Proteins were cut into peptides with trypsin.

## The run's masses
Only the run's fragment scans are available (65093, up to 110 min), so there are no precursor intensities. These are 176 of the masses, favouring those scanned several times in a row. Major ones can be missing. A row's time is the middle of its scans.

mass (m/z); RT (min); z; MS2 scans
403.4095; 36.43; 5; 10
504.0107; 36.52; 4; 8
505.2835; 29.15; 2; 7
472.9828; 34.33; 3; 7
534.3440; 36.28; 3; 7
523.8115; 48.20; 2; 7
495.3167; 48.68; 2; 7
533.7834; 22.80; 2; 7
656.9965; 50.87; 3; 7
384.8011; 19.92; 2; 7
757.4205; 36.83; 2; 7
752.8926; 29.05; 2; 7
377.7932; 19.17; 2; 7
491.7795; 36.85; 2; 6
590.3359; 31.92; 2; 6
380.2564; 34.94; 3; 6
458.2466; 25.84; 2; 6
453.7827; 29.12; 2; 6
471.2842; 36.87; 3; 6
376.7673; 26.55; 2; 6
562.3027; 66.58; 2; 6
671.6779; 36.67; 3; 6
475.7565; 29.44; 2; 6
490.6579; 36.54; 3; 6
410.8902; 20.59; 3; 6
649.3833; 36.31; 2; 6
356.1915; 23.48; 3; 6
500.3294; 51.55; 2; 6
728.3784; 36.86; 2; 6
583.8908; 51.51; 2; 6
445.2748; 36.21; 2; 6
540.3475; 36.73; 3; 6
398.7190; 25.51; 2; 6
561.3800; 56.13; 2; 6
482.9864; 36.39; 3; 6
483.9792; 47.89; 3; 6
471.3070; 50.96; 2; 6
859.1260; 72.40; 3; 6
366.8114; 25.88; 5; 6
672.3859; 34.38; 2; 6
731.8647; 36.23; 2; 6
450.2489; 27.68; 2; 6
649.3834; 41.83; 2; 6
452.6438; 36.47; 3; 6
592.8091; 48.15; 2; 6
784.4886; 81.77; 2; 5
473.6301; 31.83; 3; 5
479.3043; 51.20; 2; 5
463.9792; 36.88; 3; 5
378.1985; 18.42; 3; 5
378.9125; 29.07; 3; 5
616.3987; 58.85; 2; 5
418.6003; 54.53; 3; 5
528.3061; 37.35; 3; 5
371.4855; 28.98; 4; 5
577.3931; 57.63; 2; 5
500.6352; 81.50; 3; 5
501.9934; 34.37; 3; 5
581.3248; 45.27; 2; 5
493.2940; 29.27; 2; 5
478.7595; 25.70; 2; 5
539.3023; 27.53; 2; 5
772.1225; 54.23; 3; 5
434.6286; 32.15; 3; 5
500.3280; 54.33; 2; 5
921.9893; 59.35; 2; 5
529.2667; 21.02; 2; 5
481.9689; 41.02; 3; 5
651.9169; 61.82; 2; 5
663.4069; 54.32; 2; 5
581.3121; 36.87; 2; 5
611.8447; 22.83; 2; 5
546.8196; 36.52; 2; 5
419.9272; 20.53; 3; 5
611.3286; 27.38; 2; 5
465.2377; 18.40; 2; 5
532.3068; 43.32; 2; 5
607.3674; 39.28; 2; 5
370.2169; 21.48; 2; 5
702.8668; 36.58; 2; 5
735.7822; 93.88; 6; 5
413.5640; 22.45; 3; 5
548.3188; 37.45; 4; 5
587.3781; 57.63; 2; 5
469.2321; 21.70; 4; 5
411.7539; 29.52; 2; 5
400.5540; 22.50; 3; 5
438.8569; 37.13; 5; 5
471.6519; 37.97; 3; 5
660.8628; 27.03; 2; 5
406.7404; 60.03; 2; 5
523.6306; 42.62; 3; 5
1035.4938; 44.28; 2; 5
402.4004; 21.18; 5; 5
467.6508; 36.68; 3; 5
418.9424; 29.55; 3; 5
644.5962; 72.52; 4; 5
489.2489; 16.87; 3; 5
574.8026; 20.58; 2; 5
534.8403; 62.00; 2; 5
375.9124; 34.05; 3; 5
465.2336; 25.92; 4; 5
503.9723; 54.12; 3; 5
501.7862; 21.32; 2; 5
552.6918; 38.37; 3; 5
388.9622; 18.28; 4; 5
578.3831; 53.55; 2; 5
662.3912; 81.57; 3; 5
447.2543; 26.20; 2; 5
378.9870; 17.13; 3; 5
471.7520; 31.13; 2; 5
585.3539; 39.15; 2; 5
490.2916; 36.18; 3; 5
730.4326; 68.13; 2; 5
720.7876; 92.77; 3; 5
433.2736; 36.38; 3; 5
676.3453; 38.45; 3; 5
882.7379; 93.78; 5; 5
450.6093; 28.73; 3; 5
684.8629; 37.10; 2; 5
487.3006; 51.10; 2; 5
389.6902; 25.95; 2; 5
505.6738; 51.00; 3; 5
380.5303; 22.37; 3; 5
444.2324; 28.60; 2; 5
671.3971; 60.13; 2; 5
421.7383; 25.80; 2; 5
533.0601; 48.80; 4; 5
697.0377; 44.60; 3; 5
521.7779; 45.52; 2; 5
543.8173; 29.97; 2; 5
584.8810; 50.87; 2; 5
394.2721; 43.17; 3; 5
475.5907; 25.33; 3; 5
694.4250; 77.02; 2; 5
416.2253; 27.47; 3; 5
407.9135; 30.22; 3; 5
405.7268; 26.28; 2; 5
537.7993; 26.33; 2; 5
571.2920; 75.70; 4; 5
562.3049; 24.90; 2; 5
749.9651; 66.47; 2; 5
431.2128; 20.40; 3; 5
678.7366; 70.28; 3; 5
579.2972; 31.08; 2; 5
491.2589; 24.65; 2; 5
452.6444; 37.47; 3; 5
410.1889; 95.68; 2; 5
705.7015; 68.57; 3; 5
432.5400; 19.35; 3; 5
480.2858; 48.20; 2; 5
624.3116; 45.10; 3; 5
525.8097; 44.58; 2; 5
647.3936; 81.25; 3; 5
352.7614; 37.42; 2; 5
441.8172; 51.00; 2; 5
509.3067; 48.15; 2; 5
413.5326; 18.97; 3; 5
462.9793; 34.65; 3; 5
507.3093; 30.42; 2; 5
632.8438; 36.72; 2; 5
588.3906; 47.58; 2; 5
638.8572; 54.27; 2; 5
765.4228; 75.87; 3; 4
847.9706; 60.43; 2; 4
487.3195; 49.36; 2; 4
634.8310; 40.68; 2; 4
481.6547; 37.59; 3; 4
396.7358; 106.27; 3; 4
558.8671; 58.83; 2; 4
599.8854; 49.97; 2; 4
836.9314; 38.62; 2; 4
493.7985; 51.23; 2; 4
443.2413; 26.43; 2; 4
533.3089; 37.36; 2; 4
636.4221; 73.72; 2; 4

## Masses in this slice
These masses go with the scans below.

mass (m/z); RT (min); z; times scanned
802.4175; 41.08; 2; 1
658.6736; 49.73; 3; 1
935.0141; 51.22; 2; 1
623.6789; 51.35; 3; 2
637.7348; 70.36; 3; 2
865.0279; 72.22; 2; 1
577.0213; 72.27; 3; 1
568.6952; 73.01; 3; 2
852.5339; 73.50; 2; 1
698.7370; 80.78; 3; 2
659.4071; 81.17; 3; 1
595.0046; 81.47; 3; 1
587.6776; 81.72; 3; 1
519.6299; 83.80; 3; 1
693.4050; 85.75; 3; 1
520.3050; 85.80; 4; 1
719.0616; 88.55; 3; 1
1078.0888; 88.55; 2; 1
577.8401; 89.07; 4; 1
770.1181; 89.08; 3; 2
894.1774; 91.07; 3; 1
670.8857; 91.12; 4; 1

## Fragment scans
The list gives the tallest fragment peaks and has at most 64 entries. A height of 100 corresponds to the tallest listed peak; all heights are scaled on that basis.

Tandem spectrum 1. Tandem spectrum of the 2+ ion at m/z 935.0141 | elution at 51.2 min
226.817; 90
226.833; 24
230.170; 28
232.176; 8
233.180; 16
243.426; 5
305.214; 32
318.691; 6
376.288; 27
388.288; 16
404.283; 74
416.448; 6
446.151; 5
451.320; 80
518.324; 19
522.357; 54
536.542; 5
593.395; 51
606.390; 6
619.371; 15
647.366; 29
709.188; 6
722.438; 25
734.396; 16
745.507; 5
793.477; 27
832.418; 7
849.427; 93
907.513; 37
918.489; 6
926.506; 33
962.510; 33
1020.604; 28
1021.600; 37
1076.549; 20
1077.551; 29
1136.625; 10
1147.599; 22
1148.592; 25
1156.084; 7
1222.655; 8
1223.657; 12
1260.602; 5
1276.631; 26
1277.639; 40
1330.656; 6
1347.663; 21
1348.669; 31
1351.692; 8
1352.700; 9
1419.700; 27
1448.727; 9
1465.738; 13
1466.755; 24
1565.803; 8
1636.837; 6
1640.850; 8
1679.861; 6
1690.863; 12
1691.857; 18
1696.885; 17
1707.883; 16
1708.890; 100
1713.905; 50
Proposed sequence: [+304.2071]-VNESDINAEAAK[+304.2071]
Probability correct: 99%
Explained peaks:
305.214: cleaved tag
376.288: a1
404.283: b1
446.151: internal NESD
451.320: y1
518.324: b2
522.357: y2
593.395: y3
619.371: a3
647.366: b3
722.438: y4
734.396: b4
793.477: y5
849.427: b5
907.513: y6
926.506: precursor-NH3^2
962.510: b6
1020.604: y7
1076.549: b7
1147.599: b8
1148.592: b8 M+1
1222.655: y9
1276.631: b9
1277.639: b9 M+1
1330.656: b10-NH3
1347.663: b10
1348.669: b10 M+1
1351.692: y10
1352.700: y10 M+1
1448.727: y11-NH3
1465.738: y11

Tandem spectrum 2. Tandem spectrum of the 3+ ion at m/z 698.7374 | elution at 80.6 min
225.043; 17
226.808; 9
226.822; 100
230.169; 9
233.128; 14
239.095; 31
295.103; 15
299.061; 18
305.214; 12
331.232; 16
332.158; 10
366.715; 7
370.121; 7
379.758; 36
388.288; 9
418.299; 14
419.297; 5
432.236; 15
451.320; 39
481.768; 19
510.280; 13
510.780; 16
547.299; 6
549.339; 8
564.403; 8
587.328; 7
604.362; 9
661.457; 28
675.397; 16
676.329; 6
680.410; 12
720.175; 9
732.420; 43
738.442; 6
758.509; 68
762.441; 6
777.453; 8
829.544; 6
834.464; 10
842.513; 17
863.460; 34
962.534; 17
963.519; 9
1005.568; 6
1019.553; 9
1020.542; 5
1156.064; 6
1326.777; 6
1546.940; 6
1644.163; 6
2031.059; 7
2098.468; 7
Proposed sequence: [+304.2071]-GEIAGMVGM[+15.9949]VAPPLK[+304.2071]
Probability correct: 99%
Explained peaks:
305.214: cleaved tag
331.232: y3^2
379.758: y4^2
451.320: y1
564.403: y2
604.362: b3
661.457: y3
675.397: b4
732.420: b5
758.509: y4
829.544: y5
863.460: b6
962.534: b7
1019.553: b8

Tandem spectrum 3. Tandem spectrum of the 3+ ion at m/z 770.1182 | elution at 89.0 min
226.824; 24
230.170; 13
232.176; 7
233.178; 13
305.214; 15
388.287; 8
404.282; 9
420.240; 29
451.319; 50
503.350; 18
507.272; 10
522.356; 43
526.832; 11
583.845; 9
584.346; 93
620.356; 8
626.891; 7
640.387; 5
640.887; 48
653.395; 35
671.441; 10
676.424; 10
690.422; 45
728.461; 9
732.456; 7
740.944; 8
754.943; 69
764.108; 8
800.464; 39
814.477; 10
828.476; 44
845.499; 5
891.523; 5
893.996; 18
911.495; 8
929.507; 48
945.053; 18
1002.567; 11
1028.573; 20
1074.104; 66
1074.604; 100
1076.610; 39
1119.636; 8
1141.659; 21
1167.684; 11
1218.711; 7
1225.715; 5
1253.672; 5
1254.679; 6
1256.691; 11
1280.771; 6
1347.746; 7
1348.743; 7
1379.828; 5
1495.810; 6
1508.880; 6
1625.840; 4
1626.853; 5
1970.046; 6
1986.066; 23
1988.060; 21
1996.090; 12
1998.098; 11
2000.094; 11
Proposed sequence: [+304.2071]-DSLK[+304.2071]DLVEFMAK[+304.2071]
Probability correct: 99%
Explained peaks:
305.214: cleaved tag
420.240: b1
451.319: y1
507.272: b2
522.356: y2
526.832: b4^2
584.346: b5^2
620.356: b3
640.887: b6^2
653.395: y3
690.422: b7^2
754.943: b8^2
764.108: precursor-H2O^3
800.464: y4
828.476: b9^2
893.996: b10^2
911.495: y5-H2O
929.507: y5
945.053: y11^2
1028.573: y6
1141.659: y7
1167.684: b5
1256.691: y8
1280.771: b6
1379.828: b7
1508.880: b8

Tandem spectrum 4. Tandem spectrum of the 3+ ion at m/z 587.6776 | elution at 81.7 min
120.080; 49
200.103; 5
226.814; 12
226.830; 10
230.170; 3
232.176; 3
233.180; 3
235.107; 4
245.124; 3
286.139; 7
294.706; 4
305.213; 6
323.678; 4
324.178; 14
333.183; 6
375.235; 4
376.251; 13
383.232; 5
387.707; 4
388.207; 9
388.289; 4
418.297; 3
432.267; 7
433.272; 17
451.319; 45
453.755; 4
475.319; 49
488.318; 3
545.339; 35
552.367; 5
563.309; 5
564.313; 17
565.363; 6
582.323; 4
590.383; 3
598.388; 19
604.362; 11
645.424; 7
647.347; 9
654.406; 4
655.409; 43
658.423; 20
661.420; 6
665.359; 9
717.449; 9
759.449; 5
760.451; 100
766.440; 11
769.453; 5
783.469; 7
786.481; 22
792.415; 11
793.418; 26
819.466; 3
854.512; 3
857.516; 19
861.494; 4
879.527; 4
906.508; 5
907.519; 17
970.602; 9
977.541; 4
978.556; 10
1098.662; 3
Proposed sequence: [+304.2071]-AVIGDFAQGFK[+304.2071]
Probability correct: 99%
Explained peaks:
120.080: imm(F)
200.103: internal AQ
286.139: internal IGD
305.213: cleaved tag
376.251: b1
451.319: y1
475.319: b2
598.388: y2
645.424: b4
655.409: y3
760.451: b5
766.440: y4-NH3
783.469: y4
854.512: y5
879.527: a6
907.519: b6
978.556: b7
Probably co-isolated: [+304.2071]-QMTQLAQLGLLSR, 3+, precursor 588.34. Ions: y3 375.235, y4 488.318, y5 545.339, b2 564.313, y6 658.423, b3 665.359, y7 786.481, b4 793.418, y8 857.516, b5 906.508, y9 970.602, b6 977.541, y10 1098.662

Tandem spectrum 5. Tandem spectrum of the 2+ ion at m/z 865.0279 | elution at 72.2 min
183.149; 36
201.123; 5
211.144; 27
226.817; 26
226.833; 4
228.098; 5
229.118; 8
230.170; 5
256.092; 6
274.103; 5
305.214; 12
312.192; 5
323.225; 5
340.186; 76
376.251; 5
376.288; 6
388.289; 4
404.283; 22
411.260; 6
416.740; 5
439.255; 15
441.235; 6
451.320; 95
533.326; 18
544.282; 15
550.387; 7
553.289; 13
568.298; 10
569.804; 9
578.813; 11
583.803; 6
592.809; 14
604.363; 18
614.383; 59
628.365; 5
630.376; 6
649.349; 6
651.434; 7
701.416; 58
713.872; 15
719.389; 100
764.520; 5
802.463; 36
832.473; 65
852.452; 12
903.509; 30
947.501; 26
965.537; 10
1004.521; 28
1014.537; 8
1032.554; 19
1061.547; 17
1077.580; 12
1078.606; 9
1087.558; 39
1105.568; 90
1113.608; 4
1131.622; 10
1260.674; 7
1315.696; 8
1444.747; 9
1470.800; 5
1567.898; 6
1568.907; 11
Proposed sequence: [+304.2071]-ASFGGQIITVK[+304.2071]
Probability correct: 90%
Explained peaks:
305.214: cleaved tag
376.251: b1
451.320: y1
550.387: y2
651.434: y3
764.520: y4
852.452: b6
965.537: b7

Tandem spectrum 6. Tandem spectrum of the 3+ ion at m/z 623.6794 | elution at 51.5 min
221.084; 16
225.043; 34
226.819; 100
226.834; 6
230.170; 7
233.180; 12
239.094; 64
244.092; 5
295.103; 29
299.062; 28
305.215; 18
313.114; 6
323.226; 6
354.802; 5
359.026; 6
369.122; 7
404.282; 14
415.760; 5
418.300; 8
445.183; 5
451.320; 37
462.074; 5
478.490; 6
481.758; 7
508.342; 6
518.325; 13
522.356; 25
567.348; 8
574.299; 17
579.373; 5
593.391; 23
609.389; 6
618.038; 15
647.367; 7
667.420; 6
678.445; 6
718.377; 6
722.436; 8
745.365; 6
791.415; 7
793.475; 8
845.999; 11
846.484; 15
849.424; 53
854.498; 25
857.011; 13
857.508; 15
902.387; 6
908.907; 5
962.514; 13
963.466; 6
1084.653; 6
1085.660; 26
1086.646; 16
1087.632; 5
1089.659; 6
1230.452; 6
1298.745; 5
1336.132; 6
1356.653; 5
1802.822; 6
The same neutral mass as scan 1, at another charge and at about the same time. Shared peaks include scan 1's b3, b5, b6, y1, y2, y3, y4 and y5.
Proposed sequence: [+304.2071]-VNESDINAEAAK[+304.2071]
Probability correct: 99%
Explained peaks:
305.215: cleaved tag
404.282: b1
451.320: y1
518.325: b2
522.356: y2
593.391: y3
647.367: b3
722.436: y4
793.475: y5
849.424: b5
962.514: b6

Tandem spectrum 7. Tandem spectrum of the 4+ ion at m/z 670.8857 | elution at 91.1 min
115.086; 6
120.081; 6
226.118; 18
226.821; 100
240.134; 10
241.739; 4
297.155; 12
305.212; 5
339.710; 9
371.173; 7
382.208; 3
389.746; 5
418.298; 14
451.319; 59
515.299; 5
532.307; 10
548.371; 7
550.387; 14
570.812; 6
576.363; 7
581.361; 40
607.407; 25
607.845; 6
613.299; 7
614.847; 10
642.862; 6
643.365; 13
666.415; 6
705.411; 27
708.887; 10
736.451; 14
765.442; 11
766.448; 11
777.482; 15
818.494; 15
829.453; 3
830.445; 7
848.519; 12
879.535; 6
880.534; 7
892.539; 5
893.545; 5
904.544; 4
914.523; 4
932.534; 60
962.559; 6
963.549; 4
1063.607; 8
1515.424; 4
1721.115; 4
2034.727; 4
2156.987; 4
Proposed sequence: [+304.2071]-LYPVANTPAAMLELGVEGVK[+304.2071]
Probability correct: 99%
Explained peaks:
240.134: internal PAA
305.212: cleaved tag
371.173: internal PAAM
382.208: internal PVAN
418.298: b1
451.319: y1
550.387: y2
581.361: b2
607.407: y3
613.299: internal PAAMLE
736.451: y4
777.482: b4
818.494: y5-NH3
848.519: b5
892.539: y6
893.545: y6 M+1
962.559: b6
1063.607: b7

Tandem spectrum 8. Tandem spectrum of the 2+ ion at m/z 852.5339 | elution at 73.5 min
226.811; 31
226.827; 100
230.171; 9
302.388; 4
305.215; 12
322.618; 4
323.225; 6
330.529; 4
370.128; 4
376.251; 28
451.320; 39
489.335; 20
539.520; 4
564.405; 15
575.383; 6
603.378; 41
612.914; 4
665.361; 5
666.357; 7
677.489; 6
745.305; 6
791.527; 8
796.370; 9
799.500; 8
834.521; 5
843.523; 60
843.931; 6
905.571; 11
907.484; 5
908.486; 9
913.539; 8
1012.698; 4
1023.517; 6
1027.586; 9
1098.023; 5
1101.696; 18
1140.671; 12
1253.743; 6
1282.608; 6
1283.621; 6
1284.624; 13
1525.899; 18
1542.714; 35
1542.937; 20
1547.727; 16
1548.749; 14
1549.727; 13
Proposed sequence: [+304.2071]-ALNPVNNIIK[+304.2071]
Probability correct: 99%
Explained peaks:
305.215: cleaved tag
376.251: b1
451.320: y1
489.335: b2
564.405: y2
575.383: a3
603.378: b3
677.489: y3
791.527: y4
799.500: b5
843.523: precursor-H2O^2
905.571: y5
913.539: b6
1027.586: b7
1101.696: y7
1140.671: b8
1253.743: b9

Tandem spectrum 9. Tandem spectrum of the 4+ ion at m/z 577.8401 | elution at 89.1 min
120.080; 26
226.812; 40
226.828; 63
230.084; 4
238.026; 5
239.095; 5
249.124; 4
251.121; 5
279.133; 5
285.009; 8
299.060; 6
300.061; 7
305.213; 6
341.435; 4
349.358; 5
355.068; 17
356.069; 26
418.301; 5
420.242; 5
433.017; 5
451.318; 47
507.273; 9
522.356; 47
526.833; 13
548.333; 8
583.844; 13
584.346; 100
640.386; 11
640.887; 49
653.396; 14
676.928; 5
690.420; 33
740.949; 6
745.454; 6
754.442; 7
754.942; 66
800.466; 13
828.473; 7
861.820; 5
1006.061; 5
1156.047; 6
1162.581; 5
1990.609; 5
Same neutral mass as scan 3, in a different charge state and at about the same time. Recurring here: that scan's b6^2, b7^2, b8^2, b9^2, y1, y2, y3 and y4.
Proposed sequence: [+304.2071]-DSLK[+304.2071]DLVEFMAK[+304.2071]
Probability correct: 99%
Explained peaks:
120.080: imm(F)
305.213: cleaved tag
420.242: b1
451.318: y1
507.273: b2
522.356: y2
526.833: b4^2
548.333: internal K[+304.2071]D
584.346: b5^2
640.887: b6^2
653.396: y3
690.420: b7^2
754.942: b8^2
800.466: y4
828.473: b9^2

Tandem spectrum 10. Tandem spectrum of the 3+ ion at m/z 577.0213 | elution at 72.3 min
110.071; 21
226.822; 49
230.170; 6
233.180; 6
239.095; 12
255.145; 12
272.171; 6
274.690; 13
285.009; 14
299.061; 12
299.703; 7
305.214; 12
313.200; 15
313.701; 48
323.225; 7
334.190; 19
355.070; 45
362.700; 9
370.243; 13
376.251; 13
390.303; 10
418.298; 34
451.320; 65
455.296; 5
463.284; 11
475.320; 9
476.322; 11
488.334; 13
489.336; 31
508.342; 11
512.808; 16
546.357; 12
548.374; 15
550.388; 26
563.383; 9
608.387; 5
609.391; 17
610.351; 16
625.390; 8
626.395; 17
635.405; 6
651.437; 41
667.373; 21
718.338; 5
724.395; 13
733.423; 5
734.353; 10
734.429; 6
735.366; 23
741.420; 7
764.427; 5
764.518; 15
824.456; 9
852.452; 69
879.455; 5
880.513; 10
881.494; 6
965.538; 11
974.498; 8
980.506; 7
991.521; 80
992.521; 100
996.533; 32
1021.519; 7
The same neutral mass as scan 5, at another charge and at about the same time. The peaks in common include that scan's b1, b6, b7, y1, y2, y3 and y4.
Proposed sequence: [+304.2071]-ASFGGQIITVK[+304.2071]
Probability correct: 99%
Explained peaks:
305.214: cleaved tag
376.251: b1
451.320: y1
463.284: b2
550.388: y2
610.351: b3
651.437: y3
667.373: b4
724.395: b5
764.518: y4
824.456: a6
852.452: b6
965.538: b7

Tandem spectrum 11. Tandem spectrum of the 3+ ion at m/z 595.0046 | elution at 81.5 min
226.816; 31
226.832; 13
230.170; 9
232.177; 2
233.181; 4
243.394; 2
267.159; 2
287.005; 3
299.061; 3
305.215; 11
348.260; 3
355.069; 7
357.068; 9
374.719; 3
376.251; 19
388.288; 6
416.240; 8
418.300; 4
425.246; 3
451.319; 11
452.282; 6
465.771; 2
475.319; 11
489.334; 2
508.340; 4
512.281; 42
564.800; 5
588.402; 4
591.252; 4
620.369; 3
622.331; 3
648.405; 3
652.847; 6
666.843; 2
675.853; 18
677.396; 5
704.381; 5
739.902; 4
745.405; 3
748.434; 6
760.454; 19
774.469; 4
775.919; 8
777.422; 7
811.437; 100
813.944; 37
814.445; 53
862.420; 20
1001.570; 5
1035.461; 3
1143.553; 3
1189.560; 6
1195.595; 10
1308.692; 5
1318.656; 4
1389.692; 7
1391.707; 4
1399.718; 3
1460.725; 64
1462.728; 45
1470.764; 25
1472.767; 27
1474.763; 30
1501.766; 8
Proposed sequence: no reliable match

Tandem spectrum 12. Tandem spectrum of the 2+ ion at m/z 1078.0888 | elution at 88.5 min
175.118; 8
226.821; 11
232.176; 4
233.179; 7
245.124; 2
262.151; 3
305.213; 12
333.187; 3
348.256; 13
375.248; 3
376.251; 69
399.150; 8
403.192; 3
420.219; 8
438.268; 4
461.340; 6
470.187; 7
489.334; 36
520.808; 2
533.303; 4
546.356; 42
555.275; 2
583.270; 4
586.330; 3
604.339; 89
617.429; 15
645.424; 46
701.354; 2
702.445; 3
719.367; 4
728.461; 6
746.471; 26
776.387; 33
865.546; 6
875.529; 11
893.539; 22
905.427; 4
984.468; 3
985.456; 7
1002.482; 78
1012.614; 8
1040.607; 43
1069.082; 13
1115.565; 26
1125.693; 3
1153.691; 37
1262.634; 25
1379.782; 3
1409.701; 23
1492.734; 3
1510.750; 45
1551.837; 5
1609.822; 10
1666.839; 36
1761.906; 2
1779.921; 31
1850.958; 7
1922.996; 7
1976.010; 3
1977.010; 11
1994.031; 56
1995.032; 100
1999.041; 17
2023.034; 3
Proposed sequence: [+304.2071]-ALGVTFFLPEGDAISASR
Probability correct: 99%
Explained peaks:
175.118: y1
245.124: y2-NH3
262.151: y2
305.213: cleaved tag
333.187: y3
348.256: a1
376.251: b1
399.150: internal PEGD
403.192: y4-NH3
420.219: y4
461.340: a2
470.187: internal PEGDA
489.334: b2
533.303: y5
546.356: b3
583.270: internal PEGDAI
586.330: y6-H2O
604.339: y6
617.429: a4
645.424: b4
701.354: y7-H2O
719.367: y7
728.461: b5-H2O
746.471: b5
776.387: y8
865.546: a6
875.529: b6-H2O
893.539: b6
905.427: y9
984.468: y10-H2O
985.456: y10-NH3
1002.482: y10
1012.614: a7
1040.607: b7
1069.082: precursor-H2O^2
1115.565: y11
1125.693: a8
1153.691: b8
1262.634: y12
1379.782: b10
1409.701: y13
1492.734: y14-H2O
1510.750: y14
1551.837: b12
1609.822: y15
1666.839: y16
1761.906: y17-H2O
1779.921: y17

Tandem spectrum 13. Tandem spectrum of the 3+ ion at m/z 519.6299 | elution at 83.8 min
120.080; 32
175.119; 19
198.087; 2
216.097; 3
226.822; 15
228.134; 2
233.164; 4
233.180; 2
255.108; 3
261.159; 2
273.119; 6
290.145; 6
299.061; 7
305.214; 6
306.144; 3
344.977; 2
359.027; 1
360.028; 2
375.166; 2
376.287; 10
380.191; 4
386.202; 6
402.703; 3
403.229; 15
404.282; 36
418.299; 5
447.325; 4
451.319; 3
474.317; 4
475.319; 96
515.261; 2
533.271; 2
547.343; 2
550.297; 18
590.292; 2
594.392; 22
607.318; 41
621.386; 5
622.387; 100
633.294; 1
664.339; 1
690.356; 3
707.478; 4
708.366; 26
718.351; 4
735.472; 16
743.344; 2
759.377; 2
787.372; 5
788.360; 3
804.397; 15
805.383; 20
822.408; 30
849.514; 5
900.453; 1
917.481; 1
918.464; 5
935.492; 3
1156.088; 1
Proposed sequence: [+304.2071]-VAFINTGFLDR
Probability correct: 99%
Explained peaks:
120.080: imm(F)
175.119: y1
198.087: internal NT-H2O
216.097: internal NT
228.134: internal IN
233.164: internal FI-CO
261.159: internal FI
273.119: y2-NH3
290.145: y2
305.214: cleaved tag
306.144: internal TGF
376.287: a1
386.202: y3-NH3
402.703: y7-H2O^2
403.229: y3
404.282: b1
447.325: a2
475.319: b2
533.271: y4-NH3
550.297: y4
590.292: y5-NH3
594.392: a3
607.318: y5
622.387: b3
690.356: y6-H2O
707.478: a4
708.366: y6
735.472: b4
804.397: y7-H2O
805.383: y7-NH3
822.408: y7
849.514: b5
917.481: y8-H2O
918.464: y8-NH3
935.492: y8

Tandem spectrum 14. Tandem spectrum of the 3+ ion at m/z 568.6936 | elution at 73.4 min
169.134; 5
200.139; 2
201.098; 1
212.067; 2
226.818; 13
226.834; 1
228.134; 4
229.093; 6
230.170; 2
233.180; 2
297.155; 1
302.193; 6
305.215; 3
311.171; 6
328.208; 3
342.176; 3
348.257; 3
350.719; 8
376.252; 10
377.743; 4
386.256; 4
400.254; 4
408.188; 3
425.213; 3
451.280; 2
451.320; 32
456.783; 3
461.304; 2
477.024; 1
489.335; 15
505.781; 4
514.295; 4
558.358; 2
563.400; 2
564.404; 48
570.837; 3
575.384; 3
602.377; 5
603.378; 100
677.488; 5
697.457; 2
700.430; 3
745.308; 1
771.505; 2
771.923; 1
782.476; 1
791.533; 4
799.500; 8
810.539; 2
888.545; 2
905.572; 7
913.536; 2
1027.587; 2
The same neutral mass as scan 8, in a different charge state and at about the same time. The peaks in common include scan 8's b5, b6, b7, y1, y2, y3, y4 and y5.
Proposed sequence: [+304.2071]-ALNPVNNIIK[+304.2071]
Probability correct: 99%
Explained peaks:
200.139: internal LN-CO
201.098: internal NN-CO
228.134: internal LN
229.093: internal NN
305.215: cleaved tag
311.171: internal NPV
342.176: internal NNI
348.257: a1
376.252: b1
425.213: internal NPVN
451.320: y1
489.335: b2
564.404: y2
575.384: a3
603.378: b3
677.488: y3
700.430: b4
771.505: a5
782.476: b5-NH3
791.533: y4
799.500: b5
888.545: y5-NH3
905.572: y5
913.536: b6
1027.587: b7

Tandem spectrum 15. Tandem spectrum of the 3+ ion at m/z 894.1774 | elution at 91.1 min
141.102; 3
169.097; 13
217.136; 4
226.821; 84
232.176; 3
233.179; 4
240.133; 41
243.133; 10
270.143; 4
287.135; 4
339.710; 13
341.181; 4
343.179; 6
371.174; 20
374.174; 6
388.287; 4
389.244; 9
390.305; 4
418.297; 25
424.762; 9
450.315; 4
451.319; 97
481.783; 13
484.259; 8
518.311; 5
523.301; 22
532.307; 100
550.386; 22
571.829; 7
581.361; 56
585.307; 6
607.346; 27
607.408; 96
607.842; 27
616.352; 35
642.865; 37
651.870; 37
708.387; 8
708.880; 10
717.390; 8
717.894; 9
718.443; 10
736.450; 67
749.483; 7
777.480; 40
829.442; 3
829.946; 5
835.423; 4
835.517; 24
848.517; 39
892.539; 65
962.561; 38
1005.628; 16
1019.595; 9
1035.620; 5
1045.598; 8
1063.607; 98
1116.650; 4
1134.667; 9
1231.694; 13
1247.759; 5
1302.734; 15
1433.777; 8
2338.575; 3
Same neutral mass as scan 7, at another charge and at about the same time. The peaks in common include that scan's b5, b6, b7, y1, y2, y3, y4 and y6.
Proposed sequence: [+304.2071]-LYPVANTPAAMLELGVEGVK[+304.2071]
Probability correct: 99%
Explained peaks:
141.102: internal PA-CO
169.097: internal PA
240.133: internal PAA
243.133: internal LE
270.143: internal TPA
287.135: internal ANT
341.181: internal TPAA
371.174: internal PAAM
374.174: internal MLE
390.305: a1
418.297: b1
451.319: y1
484.259: internal PAAML
550.386: y2
581.361: b2
607.408: y3
718.443: y4-H2O
736.450: y4
749.483: a4
777.480: b4
835.517: y5
848.517: b5
892.539: y6
962.561: b6
1005.628: y7
1045.598: b7-H2O
1063.607: b7
1116.650: y8-H2O
1134.667: y8
1231.694: b9
1247.759: y9
1302.734: b10
1433.777: b11

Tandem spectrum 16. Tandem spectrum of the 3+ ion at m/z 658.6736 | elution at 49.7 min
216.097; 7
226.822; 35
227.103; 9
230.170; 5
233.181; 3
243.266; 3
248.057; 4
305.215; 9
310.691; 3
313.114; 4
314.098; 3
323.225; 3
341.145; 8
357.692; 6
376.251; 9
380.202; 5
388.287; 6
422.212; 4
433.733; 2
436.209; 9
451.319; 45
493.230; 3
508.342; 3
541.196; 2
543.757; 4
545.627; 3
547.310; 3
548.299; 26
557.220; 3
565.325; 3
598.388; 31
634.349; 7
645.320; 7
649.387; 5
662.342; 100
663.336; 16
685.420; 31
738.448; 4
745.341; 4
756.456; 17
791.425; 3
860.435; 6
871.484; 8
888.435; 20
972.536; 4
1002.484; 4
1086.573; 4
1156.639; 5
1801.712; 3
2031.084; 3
Proposed sequence: [+304.2071]-AGDNPENTN[+0.9840]ASFK[+304.2071]
Probability correct: 99%
Explained peaks:
216.097: internal NT
227.103: internal PE
305.215: cleaved tag
341.145: internal NPE
376.251: b1
451.319: y1
548.299: b3
557.220: internal PENTN[+0.9840]
598.388: y2
634.349: a4
645.320: b4-NH3
662.342: b4
685.420: y3
738.448: y4-H2O
756.456: y4
871.484: y5
888.435: b6
972.536: y6
1002.484: b7
1086.573: y7

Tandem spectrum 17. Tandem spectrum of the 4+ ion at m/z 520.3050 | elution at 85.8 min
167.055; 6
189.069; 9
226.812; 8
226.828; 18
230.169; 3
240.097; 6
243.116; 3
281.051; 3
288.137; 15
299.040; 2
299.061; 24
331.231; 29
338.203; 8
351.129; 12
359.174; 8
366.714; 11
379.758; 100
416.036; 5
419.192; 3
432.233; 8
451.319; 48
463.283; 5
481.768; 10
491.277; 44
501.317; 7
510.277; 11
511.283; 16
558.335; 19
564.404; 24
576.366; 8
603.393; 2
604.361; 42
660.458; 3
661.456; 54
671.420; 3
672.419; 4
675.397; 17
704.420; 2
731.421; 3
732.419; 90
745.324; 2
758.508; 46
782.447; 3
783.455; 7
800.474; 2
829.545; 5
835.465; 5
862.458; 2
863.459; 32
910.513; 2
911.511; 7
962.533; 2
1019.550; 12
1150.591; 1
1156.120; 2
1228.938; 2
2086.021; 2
Relative to scan 2, the neutral mass is about 16.00 Da lighter. The peaks in common include that scan's b8, y1, y2, y3, y3^2, y4, y4^2 and y5.
Proposed sequence: [+304.2071]-GEIAGMVGMVAPPLK[+304.2071]
Probability correct: 99%
Explained peaks:
189.069: internal GM
288.137: internal GMV
331.231: y3^2
359.174: internal AGMV
379.758: y4^2
451.319: y1
463.283: a2
491.277: b2
564.404: y2
576.366: a3
604.361: b3
661.456: y3
675.397: b4
704.420: a5
732.419: b5
758.508: y4
829.545: y5
835.465: a6
863.459: b6
962.533: b7
1019.550: b8
1150.591: b9

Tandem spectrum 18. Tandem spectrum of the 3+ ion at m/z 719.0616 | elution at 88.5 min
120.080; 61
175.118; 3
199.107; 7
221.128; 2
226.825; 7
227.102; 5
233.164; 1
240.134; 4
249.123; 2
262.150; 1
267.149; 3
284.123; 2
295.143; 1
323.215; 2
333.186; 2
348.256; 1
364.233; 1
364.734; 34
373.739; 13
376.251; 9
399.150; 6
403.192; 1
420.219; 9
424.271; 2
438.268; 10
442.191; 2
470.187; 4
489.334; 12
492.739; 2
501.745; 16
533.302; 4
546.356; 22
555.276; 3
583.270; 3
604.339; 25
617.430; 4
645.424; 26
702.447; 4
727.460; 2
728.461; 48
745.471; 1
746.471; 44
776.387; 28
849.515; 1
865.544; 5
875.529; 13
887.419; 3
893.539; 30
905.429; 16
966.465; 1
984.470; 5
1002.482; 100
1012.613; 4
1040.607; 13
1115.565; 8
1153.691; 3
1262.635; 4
The same neutral mass as scan 12, in a different charge state and at about the same time. Shared peaks include that scan's y4, y5, y6, y8, y9, y10, y11 and y12.
Proposed sequence: [+304.2071]-ALGVTFFLPEGDAISASR
Probability correct: 99%
Explained peaks:
120.080: imm(F)
175.118: y1
199.107: internal PE-CO
221.128: internal TF-CO
227.102: internal PE
249.123: internal TF
262.150: y2
267.149: internal FF-CO
284.123: internal PEG
295.143: internal FF
333.186: y3
348.256: a1
376.251: b1
399.150: internal PEGD
403.192: y4-NH3
420.219: y4
470.187: internal PEGDA
489.334: b2
492.739: y10-H2O^2
501.745: y10^2
533.302: y5
546.356: b3
583.270: internal PEGDAI
604.339: y6
617.430: a4
645.424: b4
728.461: b5-H2O
746.471: b5
776.387: y8
865.544: a6
875.529: b6-H2O
887.419: y9-H2O
893.539: b6
905.429: y9
984.470: y10-H2O
1002.482: y10
1012.613: a7
1040.607: b7
1115.565: y11
1153.691: b8
1262.635: y12

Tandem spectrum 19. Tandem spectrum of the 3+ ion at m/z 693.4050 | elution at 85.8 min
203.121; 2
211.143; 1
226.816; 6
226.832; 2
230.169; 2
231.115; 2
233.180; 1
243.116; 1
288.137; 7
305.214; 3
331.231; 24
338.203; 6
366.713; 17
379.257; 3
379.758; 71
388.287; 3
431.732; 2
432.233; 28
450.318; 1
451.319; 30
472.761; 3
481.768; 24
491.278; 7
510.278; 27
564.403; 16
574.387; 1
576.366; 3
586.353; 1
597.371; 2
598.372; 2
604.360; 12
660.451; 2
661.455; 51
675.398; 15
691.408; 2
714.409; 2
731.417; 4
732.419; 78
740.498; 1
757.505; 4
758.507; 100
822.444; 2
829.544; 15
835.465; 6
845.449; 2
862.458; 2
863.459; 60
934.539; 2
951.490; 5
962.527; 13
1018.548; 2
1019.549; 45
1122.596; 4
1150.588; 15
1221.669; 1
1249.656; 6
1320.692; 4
The same neutral mass as scan 17, in a different charge state and at about the same time. Shared peaks include that scan's b9, y1, y2, y3, y3^2, y4, y4^2 and y5.
Proposed sequence: [+304.2071]-GEIAGMVGMVAPPLK[+304.2071]
Probability correct: 99%
Explained peaks:
203.121: internal MV-CO
211.143: internal PL
231.115: internal MV
288.137: internal GMV
305.214: cleaved tag
331.231: y3^2
379.758: y4^2
451.319: y1
491.278: b2
564.403: y2
576.366: a3
586.353: b3-H2O
604.360: b3
661.455: y3
675.398: b4
714.409: b5-H2O
732.419: b5
740.498: y4-H2O
758.507: y4
829.544: y5
835.465: a6
845.449: b6-H2O
863.459: b6
934.539: a7
962.527: b7
1019.549: b8
1122.596: a9
1150.588: b9
1221.669: a10
1249.656: b10
1320.692: b11

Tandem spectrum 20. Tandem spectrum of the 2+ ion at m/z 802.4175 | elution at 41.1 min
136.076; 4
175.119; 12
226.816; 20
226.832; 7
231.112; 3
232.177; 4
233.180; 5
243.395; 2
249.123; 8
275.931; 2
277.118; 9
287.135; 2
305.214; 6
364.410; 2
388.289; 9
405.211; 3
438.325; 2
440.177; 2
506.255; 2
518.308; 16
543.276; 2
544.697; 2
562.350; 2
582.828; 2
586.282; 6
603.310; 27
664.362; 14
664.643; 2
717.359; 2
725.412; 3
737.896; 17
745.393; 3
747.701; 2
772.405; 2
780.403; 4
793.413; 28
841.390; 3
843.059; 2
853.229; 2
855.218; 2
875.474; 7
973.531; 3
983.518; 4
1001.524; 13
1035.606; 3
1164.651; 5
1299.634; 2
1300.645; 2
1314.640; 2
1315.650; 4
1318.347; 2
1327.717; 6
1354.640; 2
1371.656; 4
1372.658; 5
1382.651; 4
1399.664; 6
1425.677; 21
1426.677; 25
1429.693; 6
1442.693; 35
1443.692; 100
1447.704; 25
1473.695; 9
Proposed sequence: EFYEK[+304.2071]PTTER
Probability correct: 99%
Explained peaks:
136.076: imm(Y)
175.119: y1
249.123: a2
277.118: b2
287.135: y2-NH3
305.214: cleaved tag
405.211: y3
440.177: b3
506.255: y4
518.308: y6^2
582.828: y7^2
586.282: y5-NH3
603.310: y5
664.362: y8^2
725.412: internal YEK[+304.2071]
737.896: y9^2
793.413: precursor-H2O^2
973.531: a5
983.518: b5-H2O
1001.524: b5
1035.606: y6
1164.651: y7
1327.717: y8

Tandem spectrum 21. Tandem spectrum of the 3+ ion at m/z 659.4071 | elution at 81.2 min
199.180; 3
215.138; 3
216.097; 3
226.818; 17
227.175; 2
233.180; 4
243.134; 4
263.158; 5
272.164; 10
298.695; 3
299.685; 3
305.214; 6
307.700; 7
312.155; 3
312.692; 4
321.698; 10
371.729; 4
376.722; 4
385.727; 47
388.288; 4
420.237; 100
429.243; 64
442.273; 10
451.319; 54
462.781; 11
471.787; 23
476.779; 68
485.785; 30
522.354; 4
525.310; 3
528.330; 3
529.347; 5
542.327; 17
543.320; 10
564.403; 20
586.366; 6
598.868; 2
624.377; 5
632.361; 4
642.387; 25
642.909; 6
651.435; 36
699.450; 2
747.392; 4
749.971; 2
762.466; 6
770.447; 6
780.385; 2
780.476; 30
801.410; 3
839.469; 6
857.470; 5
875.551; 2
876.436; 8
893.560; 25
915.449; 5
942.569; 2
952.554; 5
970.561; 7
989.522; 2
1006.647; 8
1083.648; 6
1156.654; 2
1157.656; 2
Proposed sequence: [+304.2071]-HTVQSLIIESLK[+304.2071]
Probability correct: 99%
Explained peaks:
199.180: internal LI-CO
215.138: internal IE-CO
216.097: internal QS
227.175: internal LI
243.134: internal IE
263.158: b2-H2O^2
272.164: b2^2
305.214: cleaved tag
312.692: b3-H2O^2
321.698: b3^2
376.722: b4-H2O^2
385.727: b4^2
420.237: b5-H2O^2
429.243: b5^2
442.273: b1
451.319: y1
476.779: b6-H2O^2
485.785: b6^2
525.310: b2-H2O
542.327: b7^2
543.320: b2
564.403: y2
598.868: b8^2
624.377: b3-H2O
642.387: b3
651.435: y3
762.466: y4-H2O
770.447: b4
780.476: y4
839.469: b5-H2O
875.551: y5-H2O
893.560: y5
942.569: a6
952.554: b6-H2O
970.561: b6
1006.647: y6
1083.648: b7

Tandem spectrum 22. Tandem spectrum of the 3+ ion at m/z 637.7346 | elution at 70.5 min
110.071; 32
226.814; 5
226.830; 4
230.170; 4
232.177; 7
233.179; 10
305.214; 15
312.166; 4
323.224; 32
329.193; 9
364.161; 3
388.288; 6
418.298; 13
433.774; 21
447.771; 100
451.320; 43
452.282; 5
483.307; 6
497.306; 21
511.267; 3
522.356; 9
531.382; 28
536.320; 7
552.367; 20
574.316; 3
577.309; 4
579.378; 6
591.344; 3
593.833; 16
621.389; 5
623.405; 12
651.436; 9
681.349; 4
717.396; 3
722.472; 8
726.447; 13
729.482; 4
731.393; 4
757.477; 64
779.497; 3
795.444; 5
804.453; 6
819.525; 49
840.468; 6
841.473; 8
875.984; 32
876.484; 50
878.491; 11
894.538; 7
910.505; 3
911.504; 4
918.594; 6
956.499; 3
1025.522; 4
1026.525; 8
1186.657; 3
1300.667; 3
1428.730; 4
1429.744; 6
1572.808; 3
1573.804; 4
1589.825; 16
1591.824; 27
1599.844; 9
Proposed sequence: [+304.2071]-ILPEHVVPAVTK[+304.2071]
Probability correct: 99%
Explained peaks:
110.071: imm(H)
305.214: cleaved tag
364.161: internal PEH
418.298: b1
447.771: b5^2
451.320: y1
497.306: b6^2
531.382: b2
552.367: y2
651.436: y3
722.472: y4
729.482: a4
757.477: b4
819.525: y5
894.538: b5
918.594: y6

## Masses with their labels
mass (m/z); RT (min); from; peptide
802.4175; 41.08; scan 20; EFYEK[+304.2071]PTTER
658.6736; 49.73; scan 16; [+304.2071]-AGDNPENTN[+0.9840]ASFK[+304.2071]
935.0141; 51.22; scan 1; [+304.2071]-VNESDINAEAAK[+304.2071]
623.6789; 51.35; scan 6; [+304.2071]-VNESDINAEAAK[+304.2071]
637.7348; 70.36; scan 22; [+304.2071]-ILPEHVVPAVTK[+304.2071]
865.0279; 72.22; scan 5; [+304.2071]-ASFGGQIITVK[+304.2071]
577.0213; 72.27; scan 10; [+304.2071]-ASFGGQIITVK[+304.2071]
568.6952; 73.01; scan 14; [+304.2071]-ALNPVNNIIK[+304.2071]
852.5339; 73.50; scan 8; [+304.2071]-ALNPVNNIIK[+304.2071]
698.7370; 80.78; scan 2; [+304.2071]-GEIAGMVGM[+15.9949]VAPPLK[+304.2071]
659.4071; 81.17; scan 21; [+304.2071]-HTVQSLIIESLK[+304.2071]
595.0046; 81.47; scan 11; not assigned
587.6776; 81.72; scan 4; [+304.2071]-AVIGDFAQGFK[+304.2071]
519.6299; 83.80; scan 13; [+304.2071]-VAFINTGFLDR
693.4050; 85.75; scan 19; [+304.2071]-GEIAGMVGMVAPPLK[+304.2071]
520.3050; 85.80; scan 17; [+304.2071]-GEIAGMVGMVAPPLK[+304.2071]
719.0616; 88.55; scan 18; [+304.2071]-ALGVTFFLPEGDAISASR
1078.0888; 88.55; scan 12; [+304.2071]-ALGVTFFLPEGDAISASR
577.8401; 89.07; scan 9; [+304.2071]-DSLK[+304.2071]DLVEFMAK[+304.2071]
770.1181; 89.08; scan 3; [+304.2071]-DSLK[+304.2071]DLVEFMAK[+304.2071]
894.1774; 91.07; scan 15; [+304.2071]-LYPVANTPAAMLELGVEGVK[+304.2071]
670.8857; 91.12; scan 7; [+304.2071]-LYPVANTPAAMLELGVEGVK[+304.2071]